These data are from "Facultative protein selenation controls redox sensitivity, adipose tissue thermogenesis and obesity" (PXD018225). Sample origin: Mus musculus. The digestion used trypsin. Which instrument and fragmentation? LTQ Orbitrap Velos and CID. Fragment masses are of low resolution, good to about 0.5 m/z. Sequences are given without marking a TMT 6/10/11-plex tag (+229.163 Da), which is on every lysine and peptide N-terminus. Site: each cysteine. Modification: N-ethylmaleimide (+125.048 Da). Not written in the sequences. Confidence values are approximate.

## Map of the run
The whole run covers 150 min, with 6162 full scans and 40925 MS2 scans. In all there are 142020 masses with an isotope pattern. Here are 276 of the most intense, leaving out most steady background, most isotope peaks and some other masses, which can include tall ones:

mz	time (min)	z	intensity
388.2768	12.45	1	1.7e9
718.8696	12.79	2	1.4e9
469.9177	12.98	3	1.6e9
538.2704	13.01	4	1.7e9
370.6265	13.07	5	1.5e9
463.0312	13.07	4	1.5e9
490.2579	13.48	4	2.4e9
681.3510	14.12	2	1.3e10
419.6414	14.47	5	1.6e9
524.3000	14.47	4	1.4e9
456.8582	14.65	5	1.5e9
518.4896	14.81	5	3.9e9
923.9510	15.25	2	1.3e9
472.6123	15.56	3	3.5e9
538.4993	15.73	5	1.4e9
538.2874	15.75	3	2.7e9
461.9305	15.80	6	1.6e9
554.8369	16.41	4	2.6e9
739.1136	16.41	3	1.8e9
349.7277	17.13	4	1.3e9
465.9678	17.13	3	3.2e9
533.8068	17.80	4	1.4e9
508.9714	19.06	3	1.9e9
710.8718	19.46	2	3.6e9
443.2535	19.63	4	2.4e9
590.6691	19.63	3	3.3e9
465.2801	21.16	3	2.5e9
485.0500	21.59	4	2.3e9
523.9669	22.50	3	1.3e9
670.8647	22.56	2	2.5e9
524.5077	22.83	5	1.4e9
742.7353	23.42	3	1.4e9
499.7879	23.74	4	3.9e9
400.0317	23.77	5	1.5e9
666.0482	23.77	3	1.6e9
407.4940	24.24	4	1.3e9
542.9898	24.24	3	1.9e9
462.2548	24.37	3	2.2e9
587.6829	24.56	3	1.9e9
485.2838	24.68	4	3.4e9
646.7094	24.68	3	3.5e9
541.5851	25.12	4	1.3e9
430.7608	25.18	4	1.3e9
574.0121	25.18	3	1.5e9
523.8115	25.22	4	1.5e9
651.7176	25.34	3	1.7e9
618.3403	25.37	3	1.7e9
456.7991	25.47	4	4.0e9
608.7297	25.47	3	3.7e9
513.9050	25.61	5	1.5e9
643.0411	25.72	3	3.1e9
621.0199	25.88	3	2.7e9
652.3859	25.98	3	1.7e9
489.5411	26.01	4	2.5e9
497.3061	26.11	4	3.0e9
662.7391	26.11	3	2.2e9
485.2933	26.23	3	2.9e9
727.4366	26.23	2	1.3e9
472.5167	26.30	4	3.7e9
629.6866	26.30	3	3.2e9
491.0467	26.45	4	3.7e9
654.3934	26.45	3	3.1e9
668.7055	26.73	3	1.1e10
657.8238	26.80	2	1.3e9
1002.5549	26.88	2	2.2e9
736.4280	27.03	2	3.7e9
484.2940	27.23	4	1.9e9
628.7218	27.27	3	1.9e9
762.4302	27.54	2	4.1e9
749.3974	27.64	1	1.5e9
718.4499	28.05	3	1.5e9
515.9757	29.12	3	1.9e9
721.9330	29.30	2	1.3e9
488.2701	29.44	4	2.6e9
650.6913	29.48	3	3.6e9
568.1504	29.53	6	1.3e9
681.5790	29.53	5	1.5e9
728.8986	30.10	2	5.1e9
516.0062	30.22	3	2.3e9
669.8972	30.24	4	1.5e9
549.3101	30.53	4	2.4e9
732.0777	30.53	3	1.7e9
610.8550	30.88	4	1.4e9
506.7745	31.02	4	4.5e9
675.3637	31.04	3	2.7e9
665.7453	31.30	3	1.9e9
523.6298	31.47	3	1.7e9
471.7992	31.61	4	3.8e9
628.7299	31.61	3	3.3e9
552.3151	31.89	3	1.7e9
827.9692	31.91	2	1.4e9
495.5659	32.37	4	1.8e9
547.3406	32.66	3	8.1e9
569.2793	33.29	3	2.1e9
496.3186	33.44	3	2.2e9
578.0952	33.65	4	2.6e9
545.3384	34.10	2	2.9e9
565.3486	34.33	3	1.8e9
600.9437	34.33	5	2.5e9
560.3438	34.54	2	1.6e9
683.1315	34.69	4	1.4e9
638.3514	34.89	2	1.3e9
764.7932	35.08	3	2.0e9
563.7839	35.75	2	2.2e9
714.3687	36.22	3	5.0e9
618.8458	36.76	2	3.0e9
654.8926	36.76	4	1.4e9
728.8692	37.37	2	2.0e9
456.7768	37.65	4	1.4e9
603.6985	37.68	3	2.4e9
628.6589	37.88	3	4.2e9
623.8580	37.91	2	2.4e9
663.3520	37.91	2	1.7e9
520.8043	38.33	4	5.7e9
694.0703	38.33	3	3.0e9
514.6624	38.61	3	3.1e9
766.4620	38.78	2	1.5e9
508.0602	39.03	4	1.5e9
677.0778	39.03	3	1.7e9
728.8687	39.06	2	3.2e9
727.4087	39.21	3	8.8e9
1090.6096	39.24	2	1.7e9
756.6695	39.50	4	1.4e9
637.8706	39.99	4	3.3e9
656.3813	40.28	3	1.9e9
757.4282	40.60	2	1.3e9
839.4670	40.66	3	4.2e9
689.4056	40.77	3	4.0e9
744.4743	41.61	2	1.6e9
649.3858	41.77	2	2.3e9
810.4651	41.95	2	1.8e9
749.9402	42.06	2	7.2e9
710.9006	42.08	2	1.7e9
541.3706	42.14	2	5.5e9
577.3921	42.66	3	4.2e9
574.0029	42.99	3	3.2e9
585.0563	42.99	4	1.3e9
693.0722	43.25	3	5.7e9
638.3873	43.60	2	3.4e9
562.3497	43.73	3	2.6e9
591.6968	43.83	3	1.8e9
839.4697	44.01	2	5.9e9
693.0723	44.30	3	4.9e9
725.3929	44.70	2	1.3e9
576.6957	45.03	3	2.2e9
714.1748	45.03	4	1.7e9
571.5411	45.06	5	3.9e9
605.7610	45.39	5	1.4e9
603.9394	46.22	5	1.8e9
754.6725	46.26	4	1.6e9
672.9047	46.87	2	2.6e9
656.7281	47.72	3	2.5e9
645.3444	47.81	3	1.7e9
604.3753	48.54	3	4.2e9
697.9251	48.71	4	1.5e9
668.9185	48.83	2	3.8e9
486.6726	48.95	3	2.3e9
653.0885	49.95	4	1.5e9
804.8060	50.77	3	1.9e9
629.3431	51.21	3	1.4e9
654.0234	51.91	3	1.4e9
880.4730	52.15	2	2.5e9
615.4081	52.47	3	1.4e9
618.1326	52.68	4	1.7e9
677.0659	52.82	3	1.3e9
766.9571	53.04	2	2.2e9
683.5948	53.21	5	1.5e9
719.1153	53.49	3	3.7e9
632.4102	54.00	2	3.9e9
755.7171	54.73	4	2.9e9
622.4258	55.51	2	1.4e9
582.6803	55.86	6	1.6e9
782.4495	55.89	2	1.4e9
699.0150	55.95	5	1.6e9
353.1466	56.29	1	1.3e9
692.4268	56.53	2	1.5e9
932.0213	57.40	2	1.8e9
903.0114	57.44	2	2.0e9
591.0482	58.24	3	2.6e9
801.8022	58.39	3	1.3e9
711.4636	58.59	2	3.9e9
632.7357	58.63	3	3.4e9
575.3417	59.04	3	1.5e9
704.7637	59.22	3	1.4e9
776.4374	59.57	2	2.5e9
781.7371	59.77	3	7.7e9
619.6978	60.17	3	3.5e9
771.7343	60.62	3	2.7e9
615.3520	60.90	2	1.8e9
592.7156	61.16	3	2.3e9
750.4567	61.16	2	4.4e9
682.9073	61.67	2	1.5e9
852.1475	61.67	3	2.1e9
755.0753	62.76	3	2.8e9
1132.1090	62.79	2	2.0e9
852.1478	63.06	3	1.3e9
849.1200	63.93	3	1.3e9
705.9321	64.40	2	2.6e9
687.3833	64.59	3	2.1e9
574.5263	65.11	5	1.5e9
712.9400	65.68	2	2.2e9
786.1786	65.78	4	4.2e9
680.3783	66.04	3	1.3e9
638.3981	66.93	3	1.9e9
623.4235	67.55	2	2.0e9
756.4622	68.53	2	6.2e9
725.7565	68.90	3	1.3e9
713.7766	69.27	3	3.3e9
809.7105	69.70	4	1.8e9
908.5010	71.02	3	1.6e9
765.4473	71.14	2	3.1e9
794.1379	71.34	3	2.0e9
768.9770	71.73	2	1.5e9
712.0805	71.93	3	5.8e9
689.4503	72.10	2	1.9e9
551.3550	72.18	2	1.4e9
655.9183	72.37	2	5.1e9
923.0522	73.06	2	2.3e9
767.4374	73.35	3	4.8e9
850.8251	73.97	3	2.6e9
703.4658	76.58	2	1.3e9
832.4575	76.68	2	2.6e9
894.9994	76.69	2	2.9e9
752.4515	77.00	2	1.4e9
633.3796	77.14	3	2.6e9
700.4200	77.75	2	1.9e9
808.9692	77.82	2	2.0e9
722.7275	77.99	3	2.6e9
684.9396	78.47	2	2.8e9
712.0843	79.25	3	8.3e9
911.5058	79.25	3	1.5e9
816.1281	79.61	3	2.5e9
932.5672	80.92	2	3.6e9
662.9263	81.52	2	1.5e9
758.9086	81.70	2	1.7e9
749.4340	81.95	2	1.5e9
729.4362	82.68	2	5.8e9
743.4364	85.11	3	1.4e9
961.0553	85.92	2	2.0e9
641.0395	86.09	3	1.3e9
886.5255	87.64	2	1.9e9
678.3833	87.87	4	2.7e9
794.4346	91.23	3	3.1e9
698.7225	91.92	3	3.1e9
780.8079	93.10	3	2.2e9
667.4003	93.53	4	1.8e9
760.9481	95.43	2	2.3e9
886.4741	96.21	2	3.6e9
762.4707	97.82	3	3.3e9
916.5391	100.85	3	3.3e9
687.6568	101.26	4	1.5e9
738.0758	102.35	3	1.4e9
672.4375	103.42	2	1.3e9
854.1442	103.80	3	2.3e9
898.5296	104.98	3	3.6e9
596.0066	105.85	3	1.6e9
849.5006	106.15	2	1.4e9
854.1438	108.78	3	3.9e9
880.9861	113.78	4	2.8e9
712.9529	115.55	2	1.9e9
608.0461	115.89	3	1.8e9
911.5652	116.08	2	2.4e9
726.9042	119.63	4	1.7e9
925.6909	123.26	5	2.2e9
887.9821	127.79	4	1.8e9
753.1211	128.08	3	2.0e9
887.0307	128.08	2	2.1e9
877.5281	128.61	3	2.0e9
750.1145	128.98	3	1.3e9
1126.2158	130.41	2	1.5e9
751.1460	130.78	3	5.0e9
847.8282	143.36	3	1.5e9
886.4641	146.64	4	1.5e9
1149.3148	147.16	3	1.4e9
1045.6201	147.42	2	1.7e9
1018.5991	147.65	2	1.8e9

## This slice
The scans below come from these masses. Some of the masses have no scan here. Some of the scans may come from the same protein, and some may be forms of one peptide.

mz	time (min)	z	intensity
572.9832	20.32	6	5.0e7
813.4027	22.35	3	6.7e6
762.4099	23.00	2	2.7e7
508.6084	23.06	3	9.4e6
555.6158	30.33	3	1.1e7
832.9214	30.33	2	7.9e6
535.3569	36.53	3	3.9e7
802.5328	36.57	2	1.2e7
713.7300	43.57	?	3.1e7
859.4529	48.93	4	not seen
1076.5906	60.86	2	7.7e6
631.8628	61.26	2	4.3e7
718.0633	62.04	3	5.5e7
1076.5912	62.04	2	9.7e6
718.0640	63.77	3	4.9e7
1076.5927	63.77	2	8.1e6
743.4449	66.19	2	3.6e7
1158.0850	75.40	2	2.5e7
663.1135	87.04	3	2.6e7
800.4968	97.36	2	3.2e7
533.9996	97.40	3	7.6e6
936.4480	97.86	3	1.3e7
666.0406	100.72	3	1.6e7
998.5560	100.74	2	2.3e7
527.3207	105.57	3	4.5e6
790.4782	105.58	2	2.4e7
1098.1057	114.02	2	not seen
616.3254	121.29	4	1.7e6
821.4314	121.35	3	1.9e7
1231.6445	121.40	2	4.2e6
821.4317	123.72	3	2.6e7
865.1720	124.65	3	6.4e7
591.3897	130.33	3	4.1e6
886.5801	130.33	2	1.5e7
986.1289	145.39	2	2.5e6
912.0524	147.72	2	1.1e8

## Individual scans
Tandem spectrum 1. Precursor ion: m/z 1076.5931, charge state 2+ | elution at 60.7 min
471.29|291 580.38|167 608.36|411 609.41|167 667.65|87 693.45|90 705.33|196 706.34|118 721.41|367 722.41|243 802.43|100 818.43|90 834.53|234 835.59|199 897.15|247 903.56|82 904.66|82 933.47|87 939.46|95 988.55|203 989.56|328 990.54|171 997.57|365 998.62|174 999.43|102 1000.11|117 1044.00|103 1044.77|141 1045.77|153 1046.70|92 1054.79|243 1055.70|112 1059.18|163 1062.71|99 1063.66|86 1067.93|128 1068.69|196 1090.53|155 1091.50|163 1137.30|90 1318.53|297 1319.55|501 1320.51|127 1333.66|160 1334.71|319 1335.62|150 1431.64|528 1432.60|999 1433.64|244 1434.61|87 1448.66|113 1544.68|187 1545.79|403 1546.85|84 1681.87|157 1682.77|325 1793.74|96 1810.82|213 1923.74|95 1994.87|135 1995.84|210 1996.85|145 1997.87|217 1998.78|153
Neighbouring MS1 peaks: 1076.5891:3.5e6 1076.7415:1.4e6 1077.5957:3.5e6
Candidate: IQHILCTGNLCTK - 99%
From: Vacuolar protein sorting-associated protein 29 (Vps29, Q9QZ88)
Peak annotations: 1431.64: y9 | 608.36: b3 | 721.41: b4 | 989.56: y6 | 1334.71: b9 | 1318.53: y8 | 471.29: b2 | 834.53: b5 | 705.33: y3 | 1544.68: y10 | 990.54: y6+i | 580.38: a3 | 609.41: b3+i | 1681.87: y11 | 1090.53: y7 | 1335.62: b9+i | 706.34: y3+i | 1062.71: b6 | 818.43: y4 | 693.45: a4

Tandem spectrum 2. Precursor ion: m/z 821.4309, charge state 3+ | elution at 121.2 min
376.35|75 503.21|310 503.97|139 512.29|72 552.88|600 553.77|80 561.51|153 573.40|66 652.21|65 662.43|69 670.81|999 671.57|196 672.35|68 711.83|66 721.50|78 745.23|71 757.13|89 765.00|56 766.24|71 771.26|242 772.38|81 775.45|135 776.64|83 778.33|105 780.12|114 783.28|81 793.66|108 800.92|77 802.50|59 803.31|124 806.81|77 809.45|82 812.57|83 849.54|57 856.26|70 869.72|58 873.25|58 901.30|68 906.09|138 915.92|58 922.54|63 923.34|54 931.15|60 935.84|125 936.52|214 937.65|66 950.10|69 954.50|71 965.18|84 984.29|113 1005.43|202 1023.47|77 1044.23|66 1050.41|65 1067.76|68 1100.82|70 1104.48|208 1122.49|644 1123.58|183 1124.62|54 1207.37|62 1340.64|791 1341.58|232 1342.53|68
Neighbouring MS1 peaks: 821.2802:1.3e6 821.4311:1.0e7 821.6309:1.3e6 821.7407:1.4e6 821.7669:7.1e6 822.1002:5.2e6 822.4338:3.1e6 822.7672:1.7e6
Candidate: DVMSLFTVPEDCPIGQK - 99%
From: AMP deaminase 3 (Ampd3, O08739)
Peak annotations: 670.81: y9^2 | 1340.64: y9 | 1122.49: b8 | 552.88: b8-18^2 | 771.26: y5 or y11^2 | 1341.58: y9+i | 1104.48: b8-18 | 1005.43: b7-18 | 1123.58: b8+i | 561.51: y3 or b8^2 | 775.45: b5 | 776.64: b5+i | 1023.47: b7 | 376.35: y1 | 1044.23: b16^2 | 922.54: b6

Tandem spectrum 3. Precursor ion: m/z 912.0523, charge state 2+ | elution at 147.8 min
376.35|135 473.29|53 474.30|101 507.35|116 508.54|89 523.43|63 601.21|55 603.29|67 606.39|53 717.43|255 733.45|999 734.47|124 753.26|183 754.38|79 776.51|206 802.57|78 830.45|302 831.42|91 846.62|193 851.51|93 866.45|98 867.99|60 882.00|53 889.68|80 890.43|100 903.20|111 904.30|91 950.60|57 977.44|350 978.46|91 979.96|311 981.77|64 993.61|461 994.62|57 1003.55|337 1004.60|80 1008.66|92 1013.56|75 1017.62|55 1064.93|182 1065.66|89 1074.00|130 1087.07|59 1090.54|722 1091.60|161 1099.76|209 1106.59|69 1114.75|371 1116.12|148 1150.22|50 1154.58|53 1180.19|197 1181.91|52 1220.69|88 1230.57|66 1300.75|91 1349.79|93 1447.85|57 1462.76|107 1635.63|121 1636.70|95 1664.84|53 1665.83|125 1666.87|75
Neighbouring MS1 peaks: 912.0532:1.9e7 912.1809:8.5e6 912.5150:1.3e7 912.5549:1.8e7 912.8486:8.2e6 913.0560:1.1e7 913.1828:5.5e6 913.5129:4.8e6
Candidate: MLENIFLPLFK - 99%
From: AMP deaminase 3 (Ampd3, O08739)
Peak annotations: 733.45: y4 | 1090.54: b7 | 993.61: y6 | 977.44: b6 | 830.45: b5 | 717.43: b4 | 846.62: y5 | 1091.60: b7+i | 376.35: y1 | 734.47: y4+i | 903.20: precursor-18^2 | 1462.76: y10 | 474.30: b2 | 1349.79: y9 | 978.46: b6+i | 831.42: b5+i | 1300.75: b9 | 1220.69: y8 | 802.57: a5 | 1106.59: y7 | 603.29: b3 | 523.43: y2 | 994.62: y6+i | 1447.85: b10

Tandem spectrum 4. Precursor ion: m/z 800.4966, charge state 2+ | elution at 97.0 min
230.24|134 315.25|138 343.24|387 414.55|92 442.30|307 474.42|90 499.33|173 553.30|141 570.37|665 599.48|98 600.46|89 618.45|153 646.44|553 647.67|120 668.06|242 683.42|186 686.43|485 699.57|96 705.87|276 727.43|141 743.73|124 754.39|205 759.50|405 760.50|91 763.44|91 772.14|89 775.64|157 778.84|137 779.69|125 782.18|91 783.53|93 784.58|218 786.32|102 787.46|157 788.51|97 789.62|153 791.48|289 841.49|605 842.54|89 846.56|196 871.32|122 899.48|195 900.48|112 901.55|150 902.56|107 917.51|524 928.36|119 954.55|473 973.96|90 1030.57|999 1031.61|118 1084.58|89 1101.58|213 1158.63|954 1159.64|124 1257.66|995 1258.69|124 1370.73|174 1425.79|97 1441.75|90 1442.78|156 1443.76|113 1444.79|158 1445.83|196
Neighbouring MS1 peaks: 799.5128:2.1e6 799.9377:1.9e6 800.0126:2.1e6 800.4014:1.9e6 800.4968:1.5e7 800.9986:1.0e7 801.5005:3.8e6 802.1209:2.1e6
Candidate: LVGFISAIPANIR - 99%
From: Glycylpeptide N-tetradecanoyltransferase 2 (Nmt2, O70311)
Peak annotations: 1030.57: b8 | 1257.66: y12 | 1158.63: y11 | 570.37: y5 | 841.49: y8 | 646.44: b4 | 917.51: b7 | 954.55: y9 | 759.50: b5 | 343.24: b1 | 442.30: b2 | 791.48: precursor-18^2 | 1101.58: y10 | 754.39: y7 | 846.56: b6 | 899.48: b7-18 | 683.42: y6 | 499.33: b3 | 618.45: a4 | 553.30: y5-17 | 315.25: a1 | 1258.69: y12+i | 1159.64: y11+i | 1031.61: b8+i | 900.48: b7-18+i | 1425.79: b12 | 760.50: b5+i | 1084.58: y10-17 | 842.54: y8+i

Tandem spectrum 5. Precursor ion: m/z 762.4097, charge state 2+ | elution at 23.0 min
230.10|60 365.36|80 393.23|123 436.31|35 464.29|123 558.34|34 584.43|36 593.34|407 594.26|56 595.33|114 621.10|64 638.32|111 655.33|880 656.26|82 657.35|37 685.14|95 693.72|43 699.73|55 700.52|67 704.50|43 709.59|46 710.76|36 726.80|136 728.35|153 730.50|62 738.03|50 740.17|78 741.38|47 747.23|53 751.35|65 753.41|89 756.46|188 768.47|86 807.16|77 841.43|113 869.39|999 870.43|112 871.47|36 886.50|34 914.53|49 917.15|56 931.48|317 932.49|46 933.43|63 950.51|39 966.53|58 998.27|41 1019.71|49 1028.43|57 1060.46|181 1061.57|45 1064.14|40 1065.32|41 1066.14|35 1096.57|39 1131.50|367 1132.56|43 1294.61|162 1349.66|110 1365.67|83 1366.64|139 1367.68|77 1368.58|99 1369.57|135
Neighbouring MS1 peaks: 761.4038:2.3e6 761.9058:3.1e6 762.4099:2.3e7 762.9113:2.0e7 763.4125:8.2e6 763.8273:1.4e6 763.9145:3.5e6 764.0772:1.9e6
Candidate: YAEYLPPSAQR - 99%
From: DnaJ homolog subfamily C member 15 (Dnajc15, Q78YY6)
Peak annotations: 869.39: b5 | 655.33: y6 | 593.34: b3 | 1131.50: y10 | 931.48: y8 | 756.46: b4 | 1060.46: y9 | 728.35: a4 | 464.29: b2 | 393.23: b1 | 841.43: a5 | 870.43: b5+i | 638.32: y6-17 | 1349.66: b10 | 753.41: precursor-18^2 | 768.47: y7 | 656.26: y6+i | 365.36: a1 | 751.35: y7-17 | 966.53: b6 | 594.26: b3+i | 914.53: y8-17 | 932.49: y8+i | 1061.57: y9+i | 436.31: a2 | 558.34: y5

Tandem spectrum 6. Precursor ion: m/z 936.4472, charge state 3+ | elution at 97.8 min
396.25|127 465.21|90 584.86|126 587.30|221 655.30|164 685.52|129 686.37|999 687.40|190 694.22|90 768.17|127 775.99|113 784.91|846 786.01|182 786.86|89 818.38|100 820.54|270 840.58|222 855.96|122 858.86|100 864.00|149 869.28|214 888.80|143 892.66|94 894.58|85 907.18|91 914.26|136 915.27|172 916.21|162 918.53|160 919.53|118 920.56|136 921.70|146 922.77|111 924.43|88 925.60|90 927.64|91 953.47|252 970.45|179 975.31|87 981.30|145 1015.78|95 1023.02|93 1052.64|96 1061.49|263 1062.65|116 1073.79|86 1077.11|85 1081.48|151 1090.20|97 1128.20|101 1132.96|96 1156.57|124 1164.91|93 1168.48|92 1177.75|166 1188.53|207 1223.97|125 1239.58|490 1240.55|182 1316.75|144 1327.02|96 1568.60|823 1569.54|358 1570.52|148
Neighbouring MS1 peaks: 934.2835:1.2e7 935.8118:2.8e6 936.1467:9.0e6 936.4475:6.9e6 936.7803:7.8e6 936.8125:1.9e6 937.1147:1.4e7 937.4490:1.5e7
Candidate: MPEVPGLQSAPSCWTTLCHDR - 99%
From: Vacuolar protein sorting-associated protein 16 homolog (Vps16, Q920Q4)
Peak annotations: 686.37: b4 | 784.91: y11^2 | 1568.60: y11 | 1239.58: b10 | 1569.54: y11+i | 820.54: y12^2 | 1061.49: y17^2 | 953.47: b7 | 587.30: b3 | 869.28: y6 | 687.40: b4+i | 1240.55: b10+i | 970.45: y7 | 655.30: y4 | 1081.48: b8 | 864.00: y13^2 | 768.17: y5 | 1223.97: y20^2 | 1156.57: y8 | 775.99: y11-18^2 | 1168.48: b9 | 1077.11: b17^2

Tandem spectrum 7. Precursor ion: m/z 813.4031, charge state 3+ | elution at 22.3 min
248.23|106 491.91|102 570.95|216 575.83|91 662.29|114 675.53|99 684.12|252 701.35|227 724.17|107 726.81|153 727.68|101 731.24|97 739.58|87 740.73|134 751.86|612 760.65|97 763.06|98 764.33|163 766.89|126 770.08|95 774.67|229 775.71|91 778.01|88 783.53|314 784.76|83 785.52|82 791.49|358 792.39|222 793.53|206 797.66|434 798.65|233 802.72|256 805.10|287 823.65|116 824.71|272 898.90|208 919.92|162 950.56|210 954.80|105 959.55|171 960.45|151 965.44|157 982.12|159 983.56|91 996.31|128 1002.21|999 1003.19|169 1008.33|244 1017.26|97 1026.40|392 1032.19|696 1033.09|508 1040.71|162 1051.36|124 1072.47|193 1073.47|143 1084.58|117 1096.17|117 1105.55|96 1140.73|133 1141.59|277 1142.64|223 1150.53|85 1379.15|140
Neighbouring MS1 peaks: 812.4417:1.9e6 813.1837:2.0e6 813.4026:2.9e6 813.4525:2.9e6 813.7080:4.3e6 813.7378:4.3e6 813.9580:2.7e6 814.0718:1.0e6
Candidate: ESSEEPALPEGTPTCQRPR - 99%
From: Rho GTPase-activating protein 29 (Arhgap29, Q8CGF1)
Peak annotations: 791.49: b5 | 824.71: y14^2 | 684.12: y11^2 | 792.39: b5+i | 570.95: y9^2 | 1072.47: b8 | 959.55: b7 | 1040.71: y18^2 | 965.44: y7-17 | 1073.47: b8+i | 740.73: y12^2 | 1140.73: y9 | 662.29: b4 | 491.91: y7^2

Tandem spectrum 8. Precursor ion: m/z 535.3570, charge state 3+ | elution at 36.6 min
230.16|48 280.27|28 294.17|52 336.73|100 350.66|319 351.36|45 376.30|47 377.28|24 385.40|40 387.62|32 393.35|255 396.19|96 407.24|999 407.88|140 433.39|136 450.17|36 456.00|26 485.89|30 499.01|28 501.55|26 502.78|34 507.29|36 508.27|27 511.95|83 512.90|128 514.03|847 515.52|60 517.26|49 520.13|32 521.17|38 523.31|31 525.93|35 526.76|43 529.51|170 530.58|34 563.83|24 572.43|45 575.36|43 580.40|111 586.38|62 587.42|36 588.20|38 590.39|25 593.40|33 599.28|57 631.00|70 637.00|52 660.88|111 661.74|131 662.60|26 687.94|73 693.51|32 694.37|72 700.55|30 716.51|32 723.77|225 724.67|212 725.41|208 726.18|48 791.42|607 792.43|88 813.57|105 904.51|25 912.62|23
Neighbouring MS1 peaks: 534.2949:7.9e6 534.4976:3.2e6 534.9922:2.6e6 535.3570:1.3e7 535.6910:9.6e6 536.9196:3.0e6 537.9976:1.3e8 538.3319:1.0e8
Candidate: KLLPNFGK - 99%
From: AMP deaminase 3 (Ampd3, O08739)
Peak annotations: 407.24: b3^2 | 791.42: y5 | 350.66: b2^2 | 529.51: precursor-18^3 | 433.39: y2 | 512.90: b5^2 | 580.40: y3 | 813.57: b3 | 396.19: y5^2 | 792.43: y5+i | 694.37: y4 | 586.38: b6^2 | 376.30: y1 | 700.55: b2 | 904.51: y6

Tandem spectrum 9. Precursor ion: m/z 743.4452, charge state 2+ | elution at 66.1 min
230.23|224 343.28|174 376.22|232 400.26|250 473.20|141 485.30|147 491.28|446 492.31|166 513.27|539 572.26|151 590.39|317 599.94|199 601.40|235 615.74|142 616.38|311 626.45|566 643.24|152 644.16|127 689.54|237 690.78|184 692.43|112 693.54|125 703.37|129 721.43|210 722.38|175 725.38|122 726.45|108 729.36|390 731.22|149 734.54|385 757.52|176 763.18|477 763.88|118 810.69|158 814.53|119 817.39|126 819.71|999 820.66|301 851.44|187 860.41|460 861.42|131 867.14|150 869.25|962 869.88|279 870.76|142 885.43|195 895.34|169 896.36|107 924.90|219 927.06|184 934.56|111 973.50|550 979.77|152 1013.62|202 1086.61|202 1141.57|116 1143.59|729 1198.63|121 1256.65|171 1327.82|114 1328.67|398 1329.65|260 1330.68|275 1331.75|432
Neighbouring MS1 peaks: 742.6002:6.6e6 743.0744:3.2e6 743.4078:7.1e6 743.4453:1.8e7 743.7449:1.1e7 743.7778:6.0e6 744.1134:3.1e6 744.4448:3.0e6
Candidate: LGLLMGAGAQGLR - 99%
From: Anaphase-promoting complex subunit 2 (Anapc2, Q8BZQ7)
Peak annotations: 1143.59: y12 | 626.45: b4 | 973.50: y10 | 513.27: b3 | 860.41: y9 | 729.36: y8 | 734.54: precursor-18^2 | 400.26: b2 | 601.40: y6 | 1013.62: b9 | 1086.61: y11 | 885.43: b7 | 757.52: b5 | 343.28: b1 | 572.26: y12^2 | 485.30: a3 | 473.20: y4 | 861.42: y9+i | 1198.63: b11 | 814.53: b6 | 1141.57: b10

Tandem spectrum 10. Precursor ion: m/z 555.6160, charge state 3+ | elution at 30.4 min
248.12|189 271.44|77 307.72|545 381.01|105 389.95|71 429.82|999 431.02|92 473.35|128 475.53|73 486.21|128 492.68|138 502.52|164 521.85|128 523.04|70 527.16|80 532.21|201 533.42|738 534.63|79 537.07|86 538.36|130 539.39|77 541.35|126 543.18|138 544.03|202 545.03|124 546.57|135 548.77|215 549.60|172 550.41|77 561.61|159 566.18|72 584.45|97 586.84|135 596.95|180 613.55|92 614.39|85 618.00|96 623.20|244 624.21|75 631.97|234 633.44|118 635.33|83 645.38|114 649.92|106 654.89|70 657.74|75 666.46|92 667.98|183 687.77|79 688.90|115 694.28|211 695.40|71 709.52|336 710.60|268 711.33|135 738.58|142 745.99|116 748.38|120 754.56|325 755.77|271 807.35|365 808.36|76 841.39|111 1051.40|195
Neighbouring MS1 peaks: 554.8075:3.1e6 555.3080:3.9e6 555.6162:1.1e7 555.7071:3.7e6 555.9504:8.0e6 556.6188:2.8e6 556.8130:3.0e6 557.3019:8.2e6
Candidate: RLDEDLAGYCR - 99%
From: 2',3'-cyclic-nucleotide 3'-phosphodiesterase (Cnp, P16330)
Peak annotations: 429.82: b5^2 | 307.72: b3^2 | 807.35: y6 | 623.20: y4 | 631.97: b9^2 | 694.28: y5 | 1051.40: y8 | 521.85: b7^2 | 486.21: b6^2 | 745.99: b10^2 | 808.36: y6+i | 624.21: y4+i | 566.18: y3 | 695.40: y5+i

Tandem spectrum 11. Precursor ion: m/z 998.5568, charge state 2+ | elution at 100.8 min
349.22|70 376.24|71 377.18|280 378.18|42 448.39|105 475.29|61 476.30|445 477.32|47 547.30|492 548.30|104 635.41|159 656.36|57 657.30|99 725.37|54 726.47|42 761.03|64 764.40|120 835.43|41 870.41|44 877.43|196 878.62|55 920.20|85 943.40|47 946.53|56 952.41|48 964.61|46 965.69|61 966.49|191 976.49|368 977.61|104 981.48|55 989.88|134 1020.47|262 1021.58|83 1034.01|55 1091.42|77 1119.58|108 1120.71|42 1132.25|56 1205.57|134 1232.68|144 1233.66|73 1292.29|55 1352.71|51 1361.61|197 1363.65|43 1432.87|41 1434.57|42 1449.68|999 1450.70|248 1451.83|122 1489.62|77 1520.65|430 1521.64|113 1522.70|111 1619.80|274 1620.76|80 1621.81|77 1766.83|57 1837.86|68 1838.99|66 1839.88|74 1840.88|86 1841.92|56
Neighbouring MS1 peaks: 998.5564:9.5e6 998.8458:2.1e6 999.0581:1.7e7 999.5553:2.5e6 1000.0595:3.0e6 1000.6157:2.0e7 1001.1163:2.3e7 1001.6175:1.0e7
Candidate: FVAPFNDVIEQMK - 99%
From: BRCA1-associated protein (Brap, Q99MP8)
Peak annotations: 1449.68: y10 | 547.30: b3 | 476.30: b2 | 1520.65: y11 | 976.49: y6 | 377.18: b1 | 1619.80: y12 | 1020.47: b7 | 1450.70: y10+i | 1361.61: b10 | 877.43: y5 | 635.41: y3 | 1232.68: b9 | 1205.57: y8 | 764.40: y4 | 1521.64: y11+i | 1119.58: b8 | 448.39: a2 | 548.30: b3+i | 977.61: y6+i | 1021.58: b7+i | 1489.62: b11 | 1233.66: b9+i | 376.24: y1 | 349.22: a1 | 761.03: y11^2 | 878.62: y5+i | 725.37: y10^2 | 1352.71: y9 | 477.32: b2+i | 378.18: b1+i | 1120.71: b8+i

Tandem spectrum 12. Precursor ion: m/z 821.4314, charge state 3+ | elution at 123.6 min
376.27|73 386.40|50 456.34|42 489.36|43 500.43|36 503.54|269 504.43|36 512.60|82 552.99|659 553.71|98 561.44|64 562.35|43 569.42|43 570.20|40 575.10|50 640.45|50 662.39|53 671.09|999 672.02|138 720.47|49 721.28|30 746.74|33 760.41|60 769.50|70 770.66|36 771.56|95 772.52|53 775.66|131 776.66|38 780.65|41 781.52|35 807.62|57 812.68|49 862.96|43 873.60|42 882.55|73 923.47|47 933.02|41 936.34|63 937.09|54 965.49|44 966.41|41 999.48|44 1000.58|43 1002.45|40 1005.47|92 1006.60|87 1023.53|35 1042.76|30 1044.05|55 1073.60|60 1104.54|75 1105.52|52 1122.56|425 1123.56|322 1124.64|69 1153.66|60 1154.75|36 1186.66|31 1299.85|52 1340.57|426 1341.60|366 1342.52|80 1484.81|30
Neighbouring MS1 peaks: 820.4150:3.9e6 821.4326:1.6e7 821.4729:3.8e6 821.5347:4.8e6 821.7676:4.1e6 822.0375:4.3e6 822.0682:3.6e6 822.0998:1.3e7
The same precursor as scan 2, but 2 min later. The peaks in common include that scan's b5, b7, b8, b16^2, y1, y9 and y9^2.
Candidate: DVMSLFTVPEDCPIGQK - 99%
From: AMP deaminase 3 (Ampd3, O08739)
Peak annotations: 671.09: y9^2 | 552.99: b8-18^2 | 1340.57: y9 | 1122.56: b8 | 1341.60: y9+i | 1123.56: b8+i | 503.54: b7-18^2 | 775.66: b5 | 771.56: y5 | 1005.47: b7-18 | 512.60: b7^2 | 376.27: y1 | 561.44: y3 | 1044.05: b16^2 | 772.52: y5+i | 662.39: b4 | 720.47: y10^2 | 999.48: y6 | 776.66: b5+i | 1023.53: b7

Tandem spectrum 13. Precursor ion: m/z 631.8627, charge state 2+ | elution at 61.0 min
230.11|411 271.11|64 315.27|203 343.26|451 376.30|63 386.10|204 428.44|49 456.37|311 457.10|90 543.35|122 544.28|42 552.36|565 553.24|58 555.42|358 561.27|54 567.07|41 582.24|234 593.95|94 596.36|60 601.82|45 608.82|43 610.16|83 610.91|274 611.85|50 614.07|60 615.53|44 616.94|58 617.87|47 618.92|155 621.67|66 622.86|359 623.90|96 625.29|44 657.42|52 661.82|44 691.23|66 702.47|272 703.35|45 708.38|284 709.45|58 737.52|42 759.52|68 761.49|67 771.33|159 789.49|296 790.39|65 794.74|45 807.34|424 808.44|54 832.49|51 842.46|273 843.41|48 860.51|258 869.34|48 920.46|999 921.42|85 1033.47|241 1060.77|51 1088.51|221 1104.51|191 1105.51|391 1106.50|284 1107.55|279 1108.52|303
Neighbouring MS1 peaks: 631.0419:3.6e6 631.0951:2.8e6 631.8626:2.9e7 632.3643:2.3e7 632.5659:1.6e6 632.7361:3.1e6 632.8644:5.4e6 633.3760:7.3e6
Candidate: IIVFSACR - 99%
From: Rho GTPase-activating protein 1 (Arhgap1, Q5FWK3)
Peak annotations: 920.46: y7 | 343.26: b1 | 807.34: y6 | 622.86: precursor-18^2 | 555.42: b3 | 456.37: b2 | 789.49: b5 | 708.38: y5 | 842.46: b6-18 | 702.47: b4 | 860.51: b6 | 1088.51: b7 | 386.10: y2-17 | 315.27: a1 | 457.10: y3-17 | 921.42: y7+i | 761.49: a5 | 691.23: y5-17 | 709.45: y5+i | 808.44: y6+i | 561.27: y4 | 428.44: a2 | 843.41: b6-18+i | 703.35: b4+i

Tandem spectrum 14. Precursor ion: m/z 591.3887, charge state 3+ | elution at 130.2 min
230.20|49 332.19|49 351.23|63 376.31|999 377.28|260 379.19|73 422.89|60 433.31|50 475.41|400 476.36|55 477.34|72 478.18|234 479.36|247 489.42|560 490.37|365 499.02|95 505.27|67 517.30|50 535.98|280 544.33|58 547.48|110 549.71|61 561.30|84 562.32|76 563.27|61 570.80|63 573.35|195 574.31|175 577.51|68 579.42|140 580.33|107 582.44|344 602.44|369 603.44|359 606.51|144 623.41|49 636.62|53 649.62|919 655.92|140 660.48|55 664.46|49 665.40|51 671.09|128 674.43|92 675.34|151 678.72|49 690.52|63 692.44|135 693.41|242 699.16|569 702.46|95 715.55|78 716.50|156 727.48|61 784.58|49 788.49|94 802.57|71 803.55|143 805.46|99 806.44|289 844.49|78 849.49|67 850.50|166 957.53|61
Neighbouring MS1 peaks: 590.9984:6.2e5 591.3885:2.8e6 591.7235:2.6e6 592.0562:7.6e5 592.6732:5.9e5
Candidate: FGSPIIILNLVK - 90%
From: Polyphosphoinositide phosphatase (Fig4, Q91WF7)
Peak annotations: 376.31: y1 | 649.62: b10^2 | 699.16: b11^2 | 475.41: y2 | 535.98: b8^2 | 479.36: b7^2 | 702.46: y4 | 844.49: b6 | 957.53: b7 | 422.89: b6^2 | 476.36: y2+i

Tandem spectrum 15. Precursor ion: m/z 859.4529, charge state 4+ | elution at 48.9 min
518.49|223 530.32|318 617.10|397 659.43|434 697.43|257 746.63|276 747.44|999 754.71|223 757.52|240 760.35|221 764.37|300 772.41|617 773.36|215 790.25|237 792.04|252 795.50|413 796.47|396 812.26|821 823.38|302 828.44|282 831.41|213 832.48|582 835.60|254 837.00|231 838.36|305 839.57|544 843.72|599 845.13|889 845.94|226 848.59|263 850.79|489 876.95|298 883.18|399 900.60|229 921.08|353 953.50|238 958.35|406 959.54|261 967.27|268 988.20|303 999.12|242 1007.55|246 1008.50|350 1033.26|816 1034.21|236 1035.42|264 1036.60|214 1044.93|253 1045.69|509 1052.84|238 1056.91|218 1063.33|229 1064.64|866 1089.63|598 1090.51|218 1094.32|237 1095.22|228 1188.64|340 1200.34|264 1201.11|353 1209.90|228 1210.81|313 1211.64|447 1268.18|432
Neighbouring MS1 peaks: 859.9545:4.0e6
Candidate: SQTLIQNGGEIDCVDKDGNTPLHVAAR - 90%
From: Serine/threonine-protein phosphatase 6 regulatory ankyrin repeat subunit B (Ankrd44, B2RXR6)
Peak annotations: 812.26: y13^2 | 1033.26: y16^2 | 772.41: b5 | 1089.63: y17^2 | 659.43: b4 | 1268.18: y21^2 | 1035.42: y10 | 848.59: b13-18^2 | 900.60: b6 | 518.49: y10^2 or a3 | 773.36: b5+i | 1036.60: y10+i

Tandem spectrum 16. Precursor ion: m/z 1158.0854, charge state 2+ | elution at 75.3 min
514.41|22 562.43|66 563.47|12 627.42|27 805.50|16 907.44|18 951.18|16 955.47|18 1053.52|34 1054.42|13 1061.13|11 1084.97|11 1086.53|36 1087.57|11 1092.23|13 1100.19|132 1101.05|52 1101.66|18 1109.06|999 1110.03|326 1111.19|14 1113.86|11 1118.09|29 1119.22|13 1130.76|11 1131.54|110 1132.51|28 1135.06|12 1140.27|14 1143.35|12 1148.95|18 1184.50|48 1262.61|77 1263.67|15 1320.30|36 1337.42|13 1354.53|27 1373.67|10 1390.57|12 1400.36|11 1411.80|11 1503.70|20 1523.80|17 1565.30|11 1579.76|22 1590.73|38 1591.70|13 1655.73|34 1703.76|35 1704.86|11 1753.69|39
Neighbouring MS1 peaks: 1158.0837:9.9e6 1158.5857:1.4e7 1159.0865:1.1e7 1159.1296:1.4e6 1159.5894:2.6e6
Candidate: SQS[+79.9663]LSLQMPTQQDWK - 55%; S[+79.9663]QSLSLQMPTQQDWK - 40%
From: AMP deaminase 3 (Ampd3, O08739)
Peak annotations (best match): 1109.06: precursor-98^2 | 1131.54: y7 | 1262.61: y8 | 562.43: y2 | 1184.50: b8 | 1753.69: b13 | 1590.73: y11 | 1086.53: b8-98 | 1703.76: y12 | 1053.52: b7 | 1655.73: b13-98 | 1132.51: y7+i | 627.42: b4-98 | 1354.53: a10 | 514.41: b3-98 | 955.47: b7-98 | 1054.42: b7+i | 1591.70: y11+i | 563.47: y2+i | 1087.57: b8-98+i | 1704.86: y12+i

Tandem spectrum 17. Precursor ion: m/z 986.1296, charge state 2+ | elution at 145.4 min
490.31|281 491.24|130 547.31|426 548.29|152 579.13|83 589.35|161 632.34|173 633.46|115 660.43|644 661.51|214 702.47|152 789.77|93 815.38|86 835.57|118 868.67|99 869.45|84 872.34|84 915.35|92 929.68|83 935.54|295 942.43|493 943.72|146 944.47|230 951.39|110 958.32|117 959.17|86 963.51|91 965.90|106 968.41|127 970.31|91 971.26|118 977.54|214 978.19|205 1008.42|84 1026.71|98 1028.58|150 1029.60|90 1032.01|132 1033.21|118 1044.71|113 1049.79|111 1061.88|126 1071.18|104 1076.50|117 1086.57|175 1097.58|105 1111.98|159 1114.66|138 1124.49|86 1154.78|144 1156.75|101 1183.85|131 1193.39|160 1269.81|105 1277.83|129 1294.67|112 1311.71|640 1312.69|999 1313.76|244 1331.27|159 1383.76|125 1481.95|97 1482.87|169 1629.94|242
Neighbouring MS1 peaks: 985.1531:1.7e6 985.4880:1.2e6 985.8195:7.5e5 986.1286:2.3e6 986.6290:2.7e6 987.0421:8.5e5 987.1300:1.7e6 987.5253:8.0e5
Candidate: IFGLPTGLGALLVNK - 99%
From: Molybdenum cofactor sulfurase (Mocos, Q14CH1)
Peak annotations: 660.43: b4 | 1311.71: y11 | 547.31: b3 | 490.31: y2 or b2 | 661.51: b4+i | 632.34: a4 | 589.35: y3 | 548.29: b3+i | 702.47: y4 | 1028.58: b8 | 943.72: y7 | 1269.81: b11 | 1156.75: b10 | 1481.95: y13 or b13 | 1029.60: b8+i

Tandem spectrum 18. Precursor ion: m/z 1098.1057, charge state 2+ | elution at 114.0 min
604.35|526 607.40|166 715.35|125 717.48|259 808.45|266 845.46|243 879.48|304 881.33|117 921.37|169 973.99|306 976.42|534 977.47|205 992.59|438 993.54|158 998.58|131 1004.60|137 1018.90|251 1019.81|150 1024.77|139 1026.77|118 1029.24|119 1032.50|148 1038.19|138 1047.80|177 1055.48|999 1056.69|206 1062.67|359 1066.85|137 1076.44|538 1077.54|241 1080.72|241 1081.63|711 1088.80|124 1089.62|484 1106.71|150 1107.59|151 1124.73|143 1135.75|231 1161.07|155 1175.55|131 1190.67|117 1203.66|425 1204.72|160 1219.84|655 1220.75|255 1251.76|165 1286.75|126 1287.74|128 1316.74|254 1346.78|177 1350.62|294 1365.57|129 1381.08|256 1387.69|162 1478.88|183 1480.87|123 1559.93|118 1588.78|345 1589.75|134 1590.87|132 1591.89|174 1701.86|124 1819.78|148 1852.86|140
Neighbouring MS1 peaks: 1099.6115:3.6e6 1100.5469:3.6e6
Candidate: YTISNALNLMQICK - 99%
From: Ribonuclease P protein subunit p30 (Rpp30, O88796)
Peak annotations: 1219.84: b9 | 976.42: y5 | 604.35: y2 | 992.59: b7 | 1203.66: y7 | 1588.78: y11 | 879.48: b6 | 1350.62: b10 | 808.45: b5 | 717.48: y3 | 1220.75: b9+i | 1316.74: y8 | 845.46: y4 | 977.47: y5+i | 1478.88: b11 | 1591.89: b12 | 607.40: b3 | 1387.69: y9 | 1204.72: y7+i | 993.54: b7+i | 1106.71: b8 | 1589.75: y11+i | 1701.86: y12

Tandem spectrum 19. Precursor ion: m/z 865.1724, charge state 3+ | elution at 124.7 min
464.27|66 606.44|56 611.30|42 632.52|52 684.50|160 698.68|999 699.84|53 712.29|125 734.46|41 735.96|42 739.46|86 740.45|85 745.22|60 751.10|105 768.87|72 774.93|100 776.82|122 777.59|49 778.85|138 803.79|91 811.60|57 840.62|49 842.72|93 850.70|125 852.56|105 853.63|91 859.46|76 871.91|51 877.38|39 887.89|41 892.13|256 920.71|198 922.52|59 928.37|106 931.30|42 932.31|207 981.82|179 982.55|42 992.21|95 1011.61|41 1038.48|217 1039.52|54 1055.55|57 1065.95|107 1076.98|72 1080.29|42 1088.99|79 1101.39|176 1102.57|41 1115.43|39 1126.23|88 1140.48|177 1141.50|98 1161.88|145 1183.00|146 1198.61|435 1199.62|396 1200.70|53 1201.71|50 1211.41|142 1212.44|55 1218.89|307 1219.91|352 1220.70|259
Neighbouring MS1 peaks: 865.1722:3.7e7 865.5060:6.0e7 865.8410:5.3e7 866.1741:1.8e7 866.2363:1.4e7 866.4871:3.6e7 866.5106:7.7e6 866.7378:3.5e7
Candidate: YAFQIWKPLEQVITATAR - 99%
From: DnaJ homolog subfamily C member 15 (Dnajc15, Q78YY6)
Peak annotations: 698.68: b7^2 | 1198.61: y11 | 1199.62: y11+i | 1038.48: b6 | 932.31: b11^2 | 981.82: b12^2 | 1101.39: y17^2 or y10 | 778.85: y12^2 | 1065.95: y16^2 | 928.37: y14^2 | 852.56: b5 | 992.21: y15^2 | 803.79: b9^2 | 739.46: b4 | 464.27: b2 | 1039.52: b6+i | 611.30: b3

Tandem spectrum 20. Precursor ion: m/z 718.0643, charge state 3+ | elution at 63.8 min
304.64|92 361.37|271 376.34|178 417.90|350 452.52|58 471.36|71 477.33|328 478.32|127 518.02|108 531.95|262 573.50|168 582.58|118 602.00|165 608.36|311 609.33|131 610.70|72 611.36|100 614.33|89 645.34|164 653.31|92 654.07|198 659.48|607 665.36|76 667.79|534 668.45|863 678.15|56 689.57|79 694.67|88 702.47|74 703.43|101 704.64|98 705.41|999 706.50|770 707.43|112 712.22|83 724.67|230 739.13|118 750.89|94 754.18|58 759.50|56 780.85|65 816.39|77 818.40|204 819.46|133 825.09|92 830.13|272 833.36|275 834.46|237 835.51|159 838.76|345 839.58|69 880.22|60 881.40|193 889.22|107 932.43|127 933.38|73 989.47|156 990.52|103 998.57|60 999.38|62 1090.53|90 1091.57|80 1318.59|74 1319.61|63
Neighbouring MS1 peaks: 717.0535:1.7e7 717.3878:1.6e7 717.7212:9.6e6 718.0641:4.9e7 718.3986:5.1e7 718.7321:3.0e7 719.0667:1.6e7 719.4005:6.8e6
The same neutral mass as scan 1, in a different charge state, but 3 min later. The peaks in common include scan 1's b2, b3, y3, y4, y6, y7 and y8.
Candidate: IQHILCTGNLCTK - 99%
From: Vacuolar protein sorting-associated protein 29 (Vps29, Q9QZ88)
Peak annotations: 705.41: y3 | 667.79: b9^2 | 417.90: b5^2 | 838.76: b11^2 | 477.33: y2 | 608.36: b3 | 361.37: b4^2 | 531.95: b6^2 | 724.67: b10^2 | 818.40: y4 | 376.34: y1 | 573.50: b7-18^2 | 602.00: b8-18^2 | 989.47: y6 | 819.46: y4+i | 609.33: b3+i | 932.43: y5 | 478.32: y2+i | 582.58: b7^2 | 889.22: b12^2 | 990.52: y6+i | 703.43: b4-18 | 304.64: b3^2 | 1090.53: y7 | 712.22: precursor-18^3 | 816.39: b5-18 | 1318.59: y8 | 933.38: y5+i | 610.70: b8^2 | 471.36: b2 | 1319.61: y8+i

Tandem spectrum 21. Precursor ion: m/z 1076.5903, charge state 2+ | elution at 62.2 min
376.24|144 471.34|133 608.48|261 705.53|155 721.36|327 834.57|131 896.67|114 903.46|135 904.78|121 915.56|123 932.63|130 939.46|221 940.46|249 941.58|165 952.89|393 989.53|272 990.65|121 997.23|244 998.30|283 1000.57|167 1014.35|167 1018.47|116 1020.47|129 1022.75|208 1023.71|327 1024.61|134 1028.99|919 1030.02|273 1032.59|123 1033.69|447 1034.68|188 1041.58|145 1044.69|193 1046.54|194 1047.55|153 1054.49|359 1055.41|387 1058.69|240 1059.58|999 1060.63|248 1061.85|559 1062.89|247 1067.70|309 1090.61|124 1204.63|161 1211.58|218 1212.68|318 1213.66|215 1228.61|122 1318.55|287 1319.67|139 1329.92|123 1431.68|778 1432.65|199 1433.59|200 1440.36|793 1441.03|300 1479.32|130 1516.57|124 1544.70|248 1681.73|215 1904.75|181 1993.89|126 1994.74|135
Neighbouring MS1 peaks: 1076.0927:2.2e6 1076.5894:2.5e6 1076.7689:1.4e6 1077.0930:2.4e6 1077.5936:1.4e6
The same neutral mass as scan 20, in a different charge state, but 2 min earlier. The peaks in common include scan 20's b2, b3, y1, y3, y5, y6, y7 and y8.
Candidate: IQHILCTGNLCTK - 99%
From: Vacuolar protein sorting-associated protein 29 (Vps29, Q9QZ88)
Peak annotations: 1431.68: y9 | 721.36: b4 | 1067.70: precursor-18^2 | 1318.55: y8 | 989.53: y6 | 608.48: b3 | 1544.70: y10 | 1681.73: y11 | 1432.65: y9+i | 1044.69: b6-18 | 705.53: y3 | 376.24: y1 | 1319.67: y8+i | 471.34: b2 | 834.57: b5 | 932.63: y5 | 1090.61: y7 | 915.56: y5-17 | 990.65: y6+i | 896.67: y12-18^2

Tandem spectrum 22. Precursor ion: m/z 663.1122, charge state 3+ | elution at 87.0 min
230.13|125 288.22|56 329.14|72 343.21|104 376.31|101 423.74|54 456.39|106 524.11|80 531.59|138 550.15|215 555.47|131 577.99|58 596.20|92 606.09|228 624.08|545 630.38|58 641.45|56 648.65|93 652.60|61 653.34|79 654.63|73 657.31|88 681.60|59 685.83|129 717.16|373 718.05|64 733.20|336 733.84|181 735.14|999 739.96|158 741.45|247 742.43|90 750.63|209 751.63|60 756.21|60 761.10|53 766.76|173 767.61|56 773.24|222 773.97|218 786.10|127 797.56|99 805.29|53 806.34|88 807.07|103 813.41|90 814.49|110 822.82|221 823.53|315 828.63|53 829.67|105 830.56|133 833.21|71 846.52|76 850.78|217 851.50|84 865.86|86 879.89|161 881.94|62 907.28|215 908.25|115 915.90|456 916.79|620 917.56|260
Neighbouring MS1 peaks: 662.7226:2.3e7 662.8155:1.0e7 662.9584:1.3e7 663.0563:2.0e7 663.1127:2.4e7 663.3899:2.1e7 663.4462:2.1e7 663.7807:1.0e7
Candidate: ILVADSLSLLKK - 99%
From: Vacuolar protein sorting-associated protein 41 homolog (Vps41, Q5KU39)
Peak annotations: 624.08: y7^2 | 717.16: y9^2 | 823.53: y11^2 | 741.45: b5 | 766.76: y10^2 | 555.47: b3 | 456.39: b2 | 829.67: y3-17 | 343.21: b1 | 376.31: y1 | 797.56: b11-18^2 | 742.43: b5+i | 657.31: precursor-18^3 | 524.11: y5^2 | 846.52: y3 | 681.60: y8^2

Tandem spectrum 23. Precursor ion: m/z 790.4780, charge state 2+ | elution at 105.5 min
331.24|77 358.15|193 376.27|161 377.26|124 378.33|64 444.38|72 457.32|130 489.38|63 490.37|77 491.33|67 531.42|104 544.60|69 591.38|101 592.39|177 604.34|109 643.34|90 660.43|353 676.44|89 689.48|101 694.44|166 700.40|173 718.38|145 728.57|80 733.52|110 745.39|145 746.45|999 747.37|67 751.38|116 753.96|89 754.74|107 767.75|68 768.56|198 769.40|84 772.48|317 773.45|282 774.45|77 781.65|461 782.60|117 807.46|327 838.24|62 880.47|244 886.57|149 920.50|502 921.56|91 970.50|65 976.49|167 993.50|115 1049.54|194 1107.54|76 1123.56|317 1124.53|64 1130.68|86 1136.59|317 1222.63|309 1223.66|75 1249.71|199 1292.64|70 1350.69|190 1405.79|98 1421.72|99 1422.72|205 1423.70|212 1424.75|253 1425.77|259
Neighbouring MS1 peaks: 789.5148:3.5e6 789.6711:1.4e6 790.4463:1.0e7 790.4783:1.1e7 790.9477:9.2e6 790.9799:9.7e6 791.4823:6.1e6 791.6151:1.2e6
Candidate: TLSYLLPLFQR - 99%
From: Probable ATP-dependent RNA helicase DDX28 (Ddx28, Q9CWT6)
Peak annotations: 920.50: b6 | 781.65: precursor-18^2 | 660.43: y5 | 807.46: b5 | 1136.59: y9 | 773.45: y6 | 1249.71: y10 | 1049.54: y8 | 694.44: b4 | 886.57: y7 | 531.42: b3 | 1405.79: b10 | 921.56: b6+i | 643.34: y5-17 | 676.44: b4-18 | 1130.68: b8 | 331.24: b1 | 774.45: y6+i | 444.38: b2

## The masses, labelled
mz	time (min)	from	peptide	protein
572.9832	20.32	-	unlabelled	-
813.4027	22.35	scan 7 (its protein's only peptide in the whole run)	ESSEEPALPEGTPTCQRPR	Arhgap29 (rests on one peptide)
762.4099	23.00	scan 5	YAEYLPPSAQR	Dnajc15
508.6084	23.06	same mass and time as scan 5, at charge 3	YAEYLPPSAQR	Dnajc15
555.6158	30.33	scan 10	RLDEDLAGYCR	Cnp
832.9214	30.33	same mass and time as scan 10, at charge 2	RLDEDLAGYCR	Cnp
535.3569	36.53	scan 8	KLLPNFGK	Ampd3
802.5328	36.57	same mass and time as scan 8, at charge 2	KLLPNFGK	Ampd3
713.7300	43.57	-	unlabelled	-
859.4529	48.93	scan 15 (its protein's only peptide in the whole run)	SQTLIQNGGEIDCVDKDGNTPLHVAAR	Ankrd44 (rests on one peptide)
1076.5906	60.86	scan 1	IQHILCTGNLCTK	Vps29
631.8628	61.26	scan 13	IIVFSACR	Arhgap1
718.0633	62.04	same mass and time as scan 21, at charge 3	IQHILCTGNLCTK	Vps29
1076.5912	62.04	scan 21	IQHILCTGNLCTK	Vps29
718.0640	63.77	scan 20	IQHILCTGNLCTK	Vps29
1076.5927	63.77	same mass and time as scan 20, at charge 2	IQHILCTGNLCTK	Vps29
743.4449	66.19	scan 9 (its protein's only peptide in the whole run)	LGLLMGAGAQGLR	Anapc2 (rests on one peptide)
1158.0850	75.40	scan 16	SQS[+79.9663]LSLQMPTQQDWK (site uncertain)	Ampd3
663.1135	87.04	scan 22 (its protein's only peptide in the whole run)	ILVADSLSLLKK	Vps41 (rests on one peptide)
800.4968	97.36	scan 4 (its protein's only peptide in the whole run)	LVGFISAIPANIR	Nmt2 (rests on one peptide)
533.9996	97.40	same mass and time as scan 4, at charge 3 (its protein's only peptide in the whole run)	LVGFISAIPANIR	Nmt2 (rests on one peptide)
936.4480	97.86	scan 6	MPEVPGLQSAPSCWTTLCHDR	Vps16
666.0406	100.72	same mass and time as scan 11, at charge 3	FVAPFNDVIEQMK	Brap
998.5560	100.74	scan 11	FVAPFNDVIEQMK	Brap
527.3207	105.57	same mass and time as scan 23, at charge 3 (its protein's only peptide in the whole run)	TLSYLLPLFQR	Ddx28 (rests on one peptide)
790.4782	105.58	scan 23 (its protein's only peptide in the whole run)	TLSYLLPLFQR	Ddx28 (rests on one peptide)
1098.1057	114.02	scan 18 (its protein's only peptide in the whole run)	YTISNALNLMQICK	Rpp30 (rests on one peptide)
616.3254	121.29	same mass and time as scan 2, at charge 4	DVMSLFTVPEDCPIGQK	Ampd3
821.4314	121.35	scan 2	DVMSLFTVPEDCPIGQK	Ampd3
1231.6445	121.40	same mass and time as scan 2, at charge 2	DVMSLFTVPEDCPIGQK	Ampd3
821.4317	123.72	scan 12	DVMSLFTVPEDCPIGQK	Ampd3
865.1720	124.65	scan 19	YAFQIWKPLEQVITATAR	Dnajc15
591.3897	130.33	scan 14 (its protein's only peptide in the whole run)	FGSPIIILNLVK	Fig4 (rests on one peptide)
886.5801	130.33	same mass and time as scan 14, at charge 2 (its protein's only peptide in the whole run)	FGSPIIILNLVK	Fig4 (rests on one peptide)
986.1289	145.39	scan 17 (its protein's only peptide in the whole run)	IFGLPTGLGALLVNK	Mocos (rests on one peptide)
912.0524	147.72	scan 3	MLENIFLPLFK	Ampd3

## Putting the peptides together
- Scans 2, 3, 8, 12 and 16: 4 peptides of AMP deaminase 3 (Ampd3, O08739). These scans cover residues 36-52, 83-97 and 483-501 of its 766 residues.
- Scans 5 and 19: 2 peptides of DnaJ homolog subfamily C member 15 (Dnajc15, Q78YY6). These scans cover residues 15-25 and 54-71 of its 149 residues.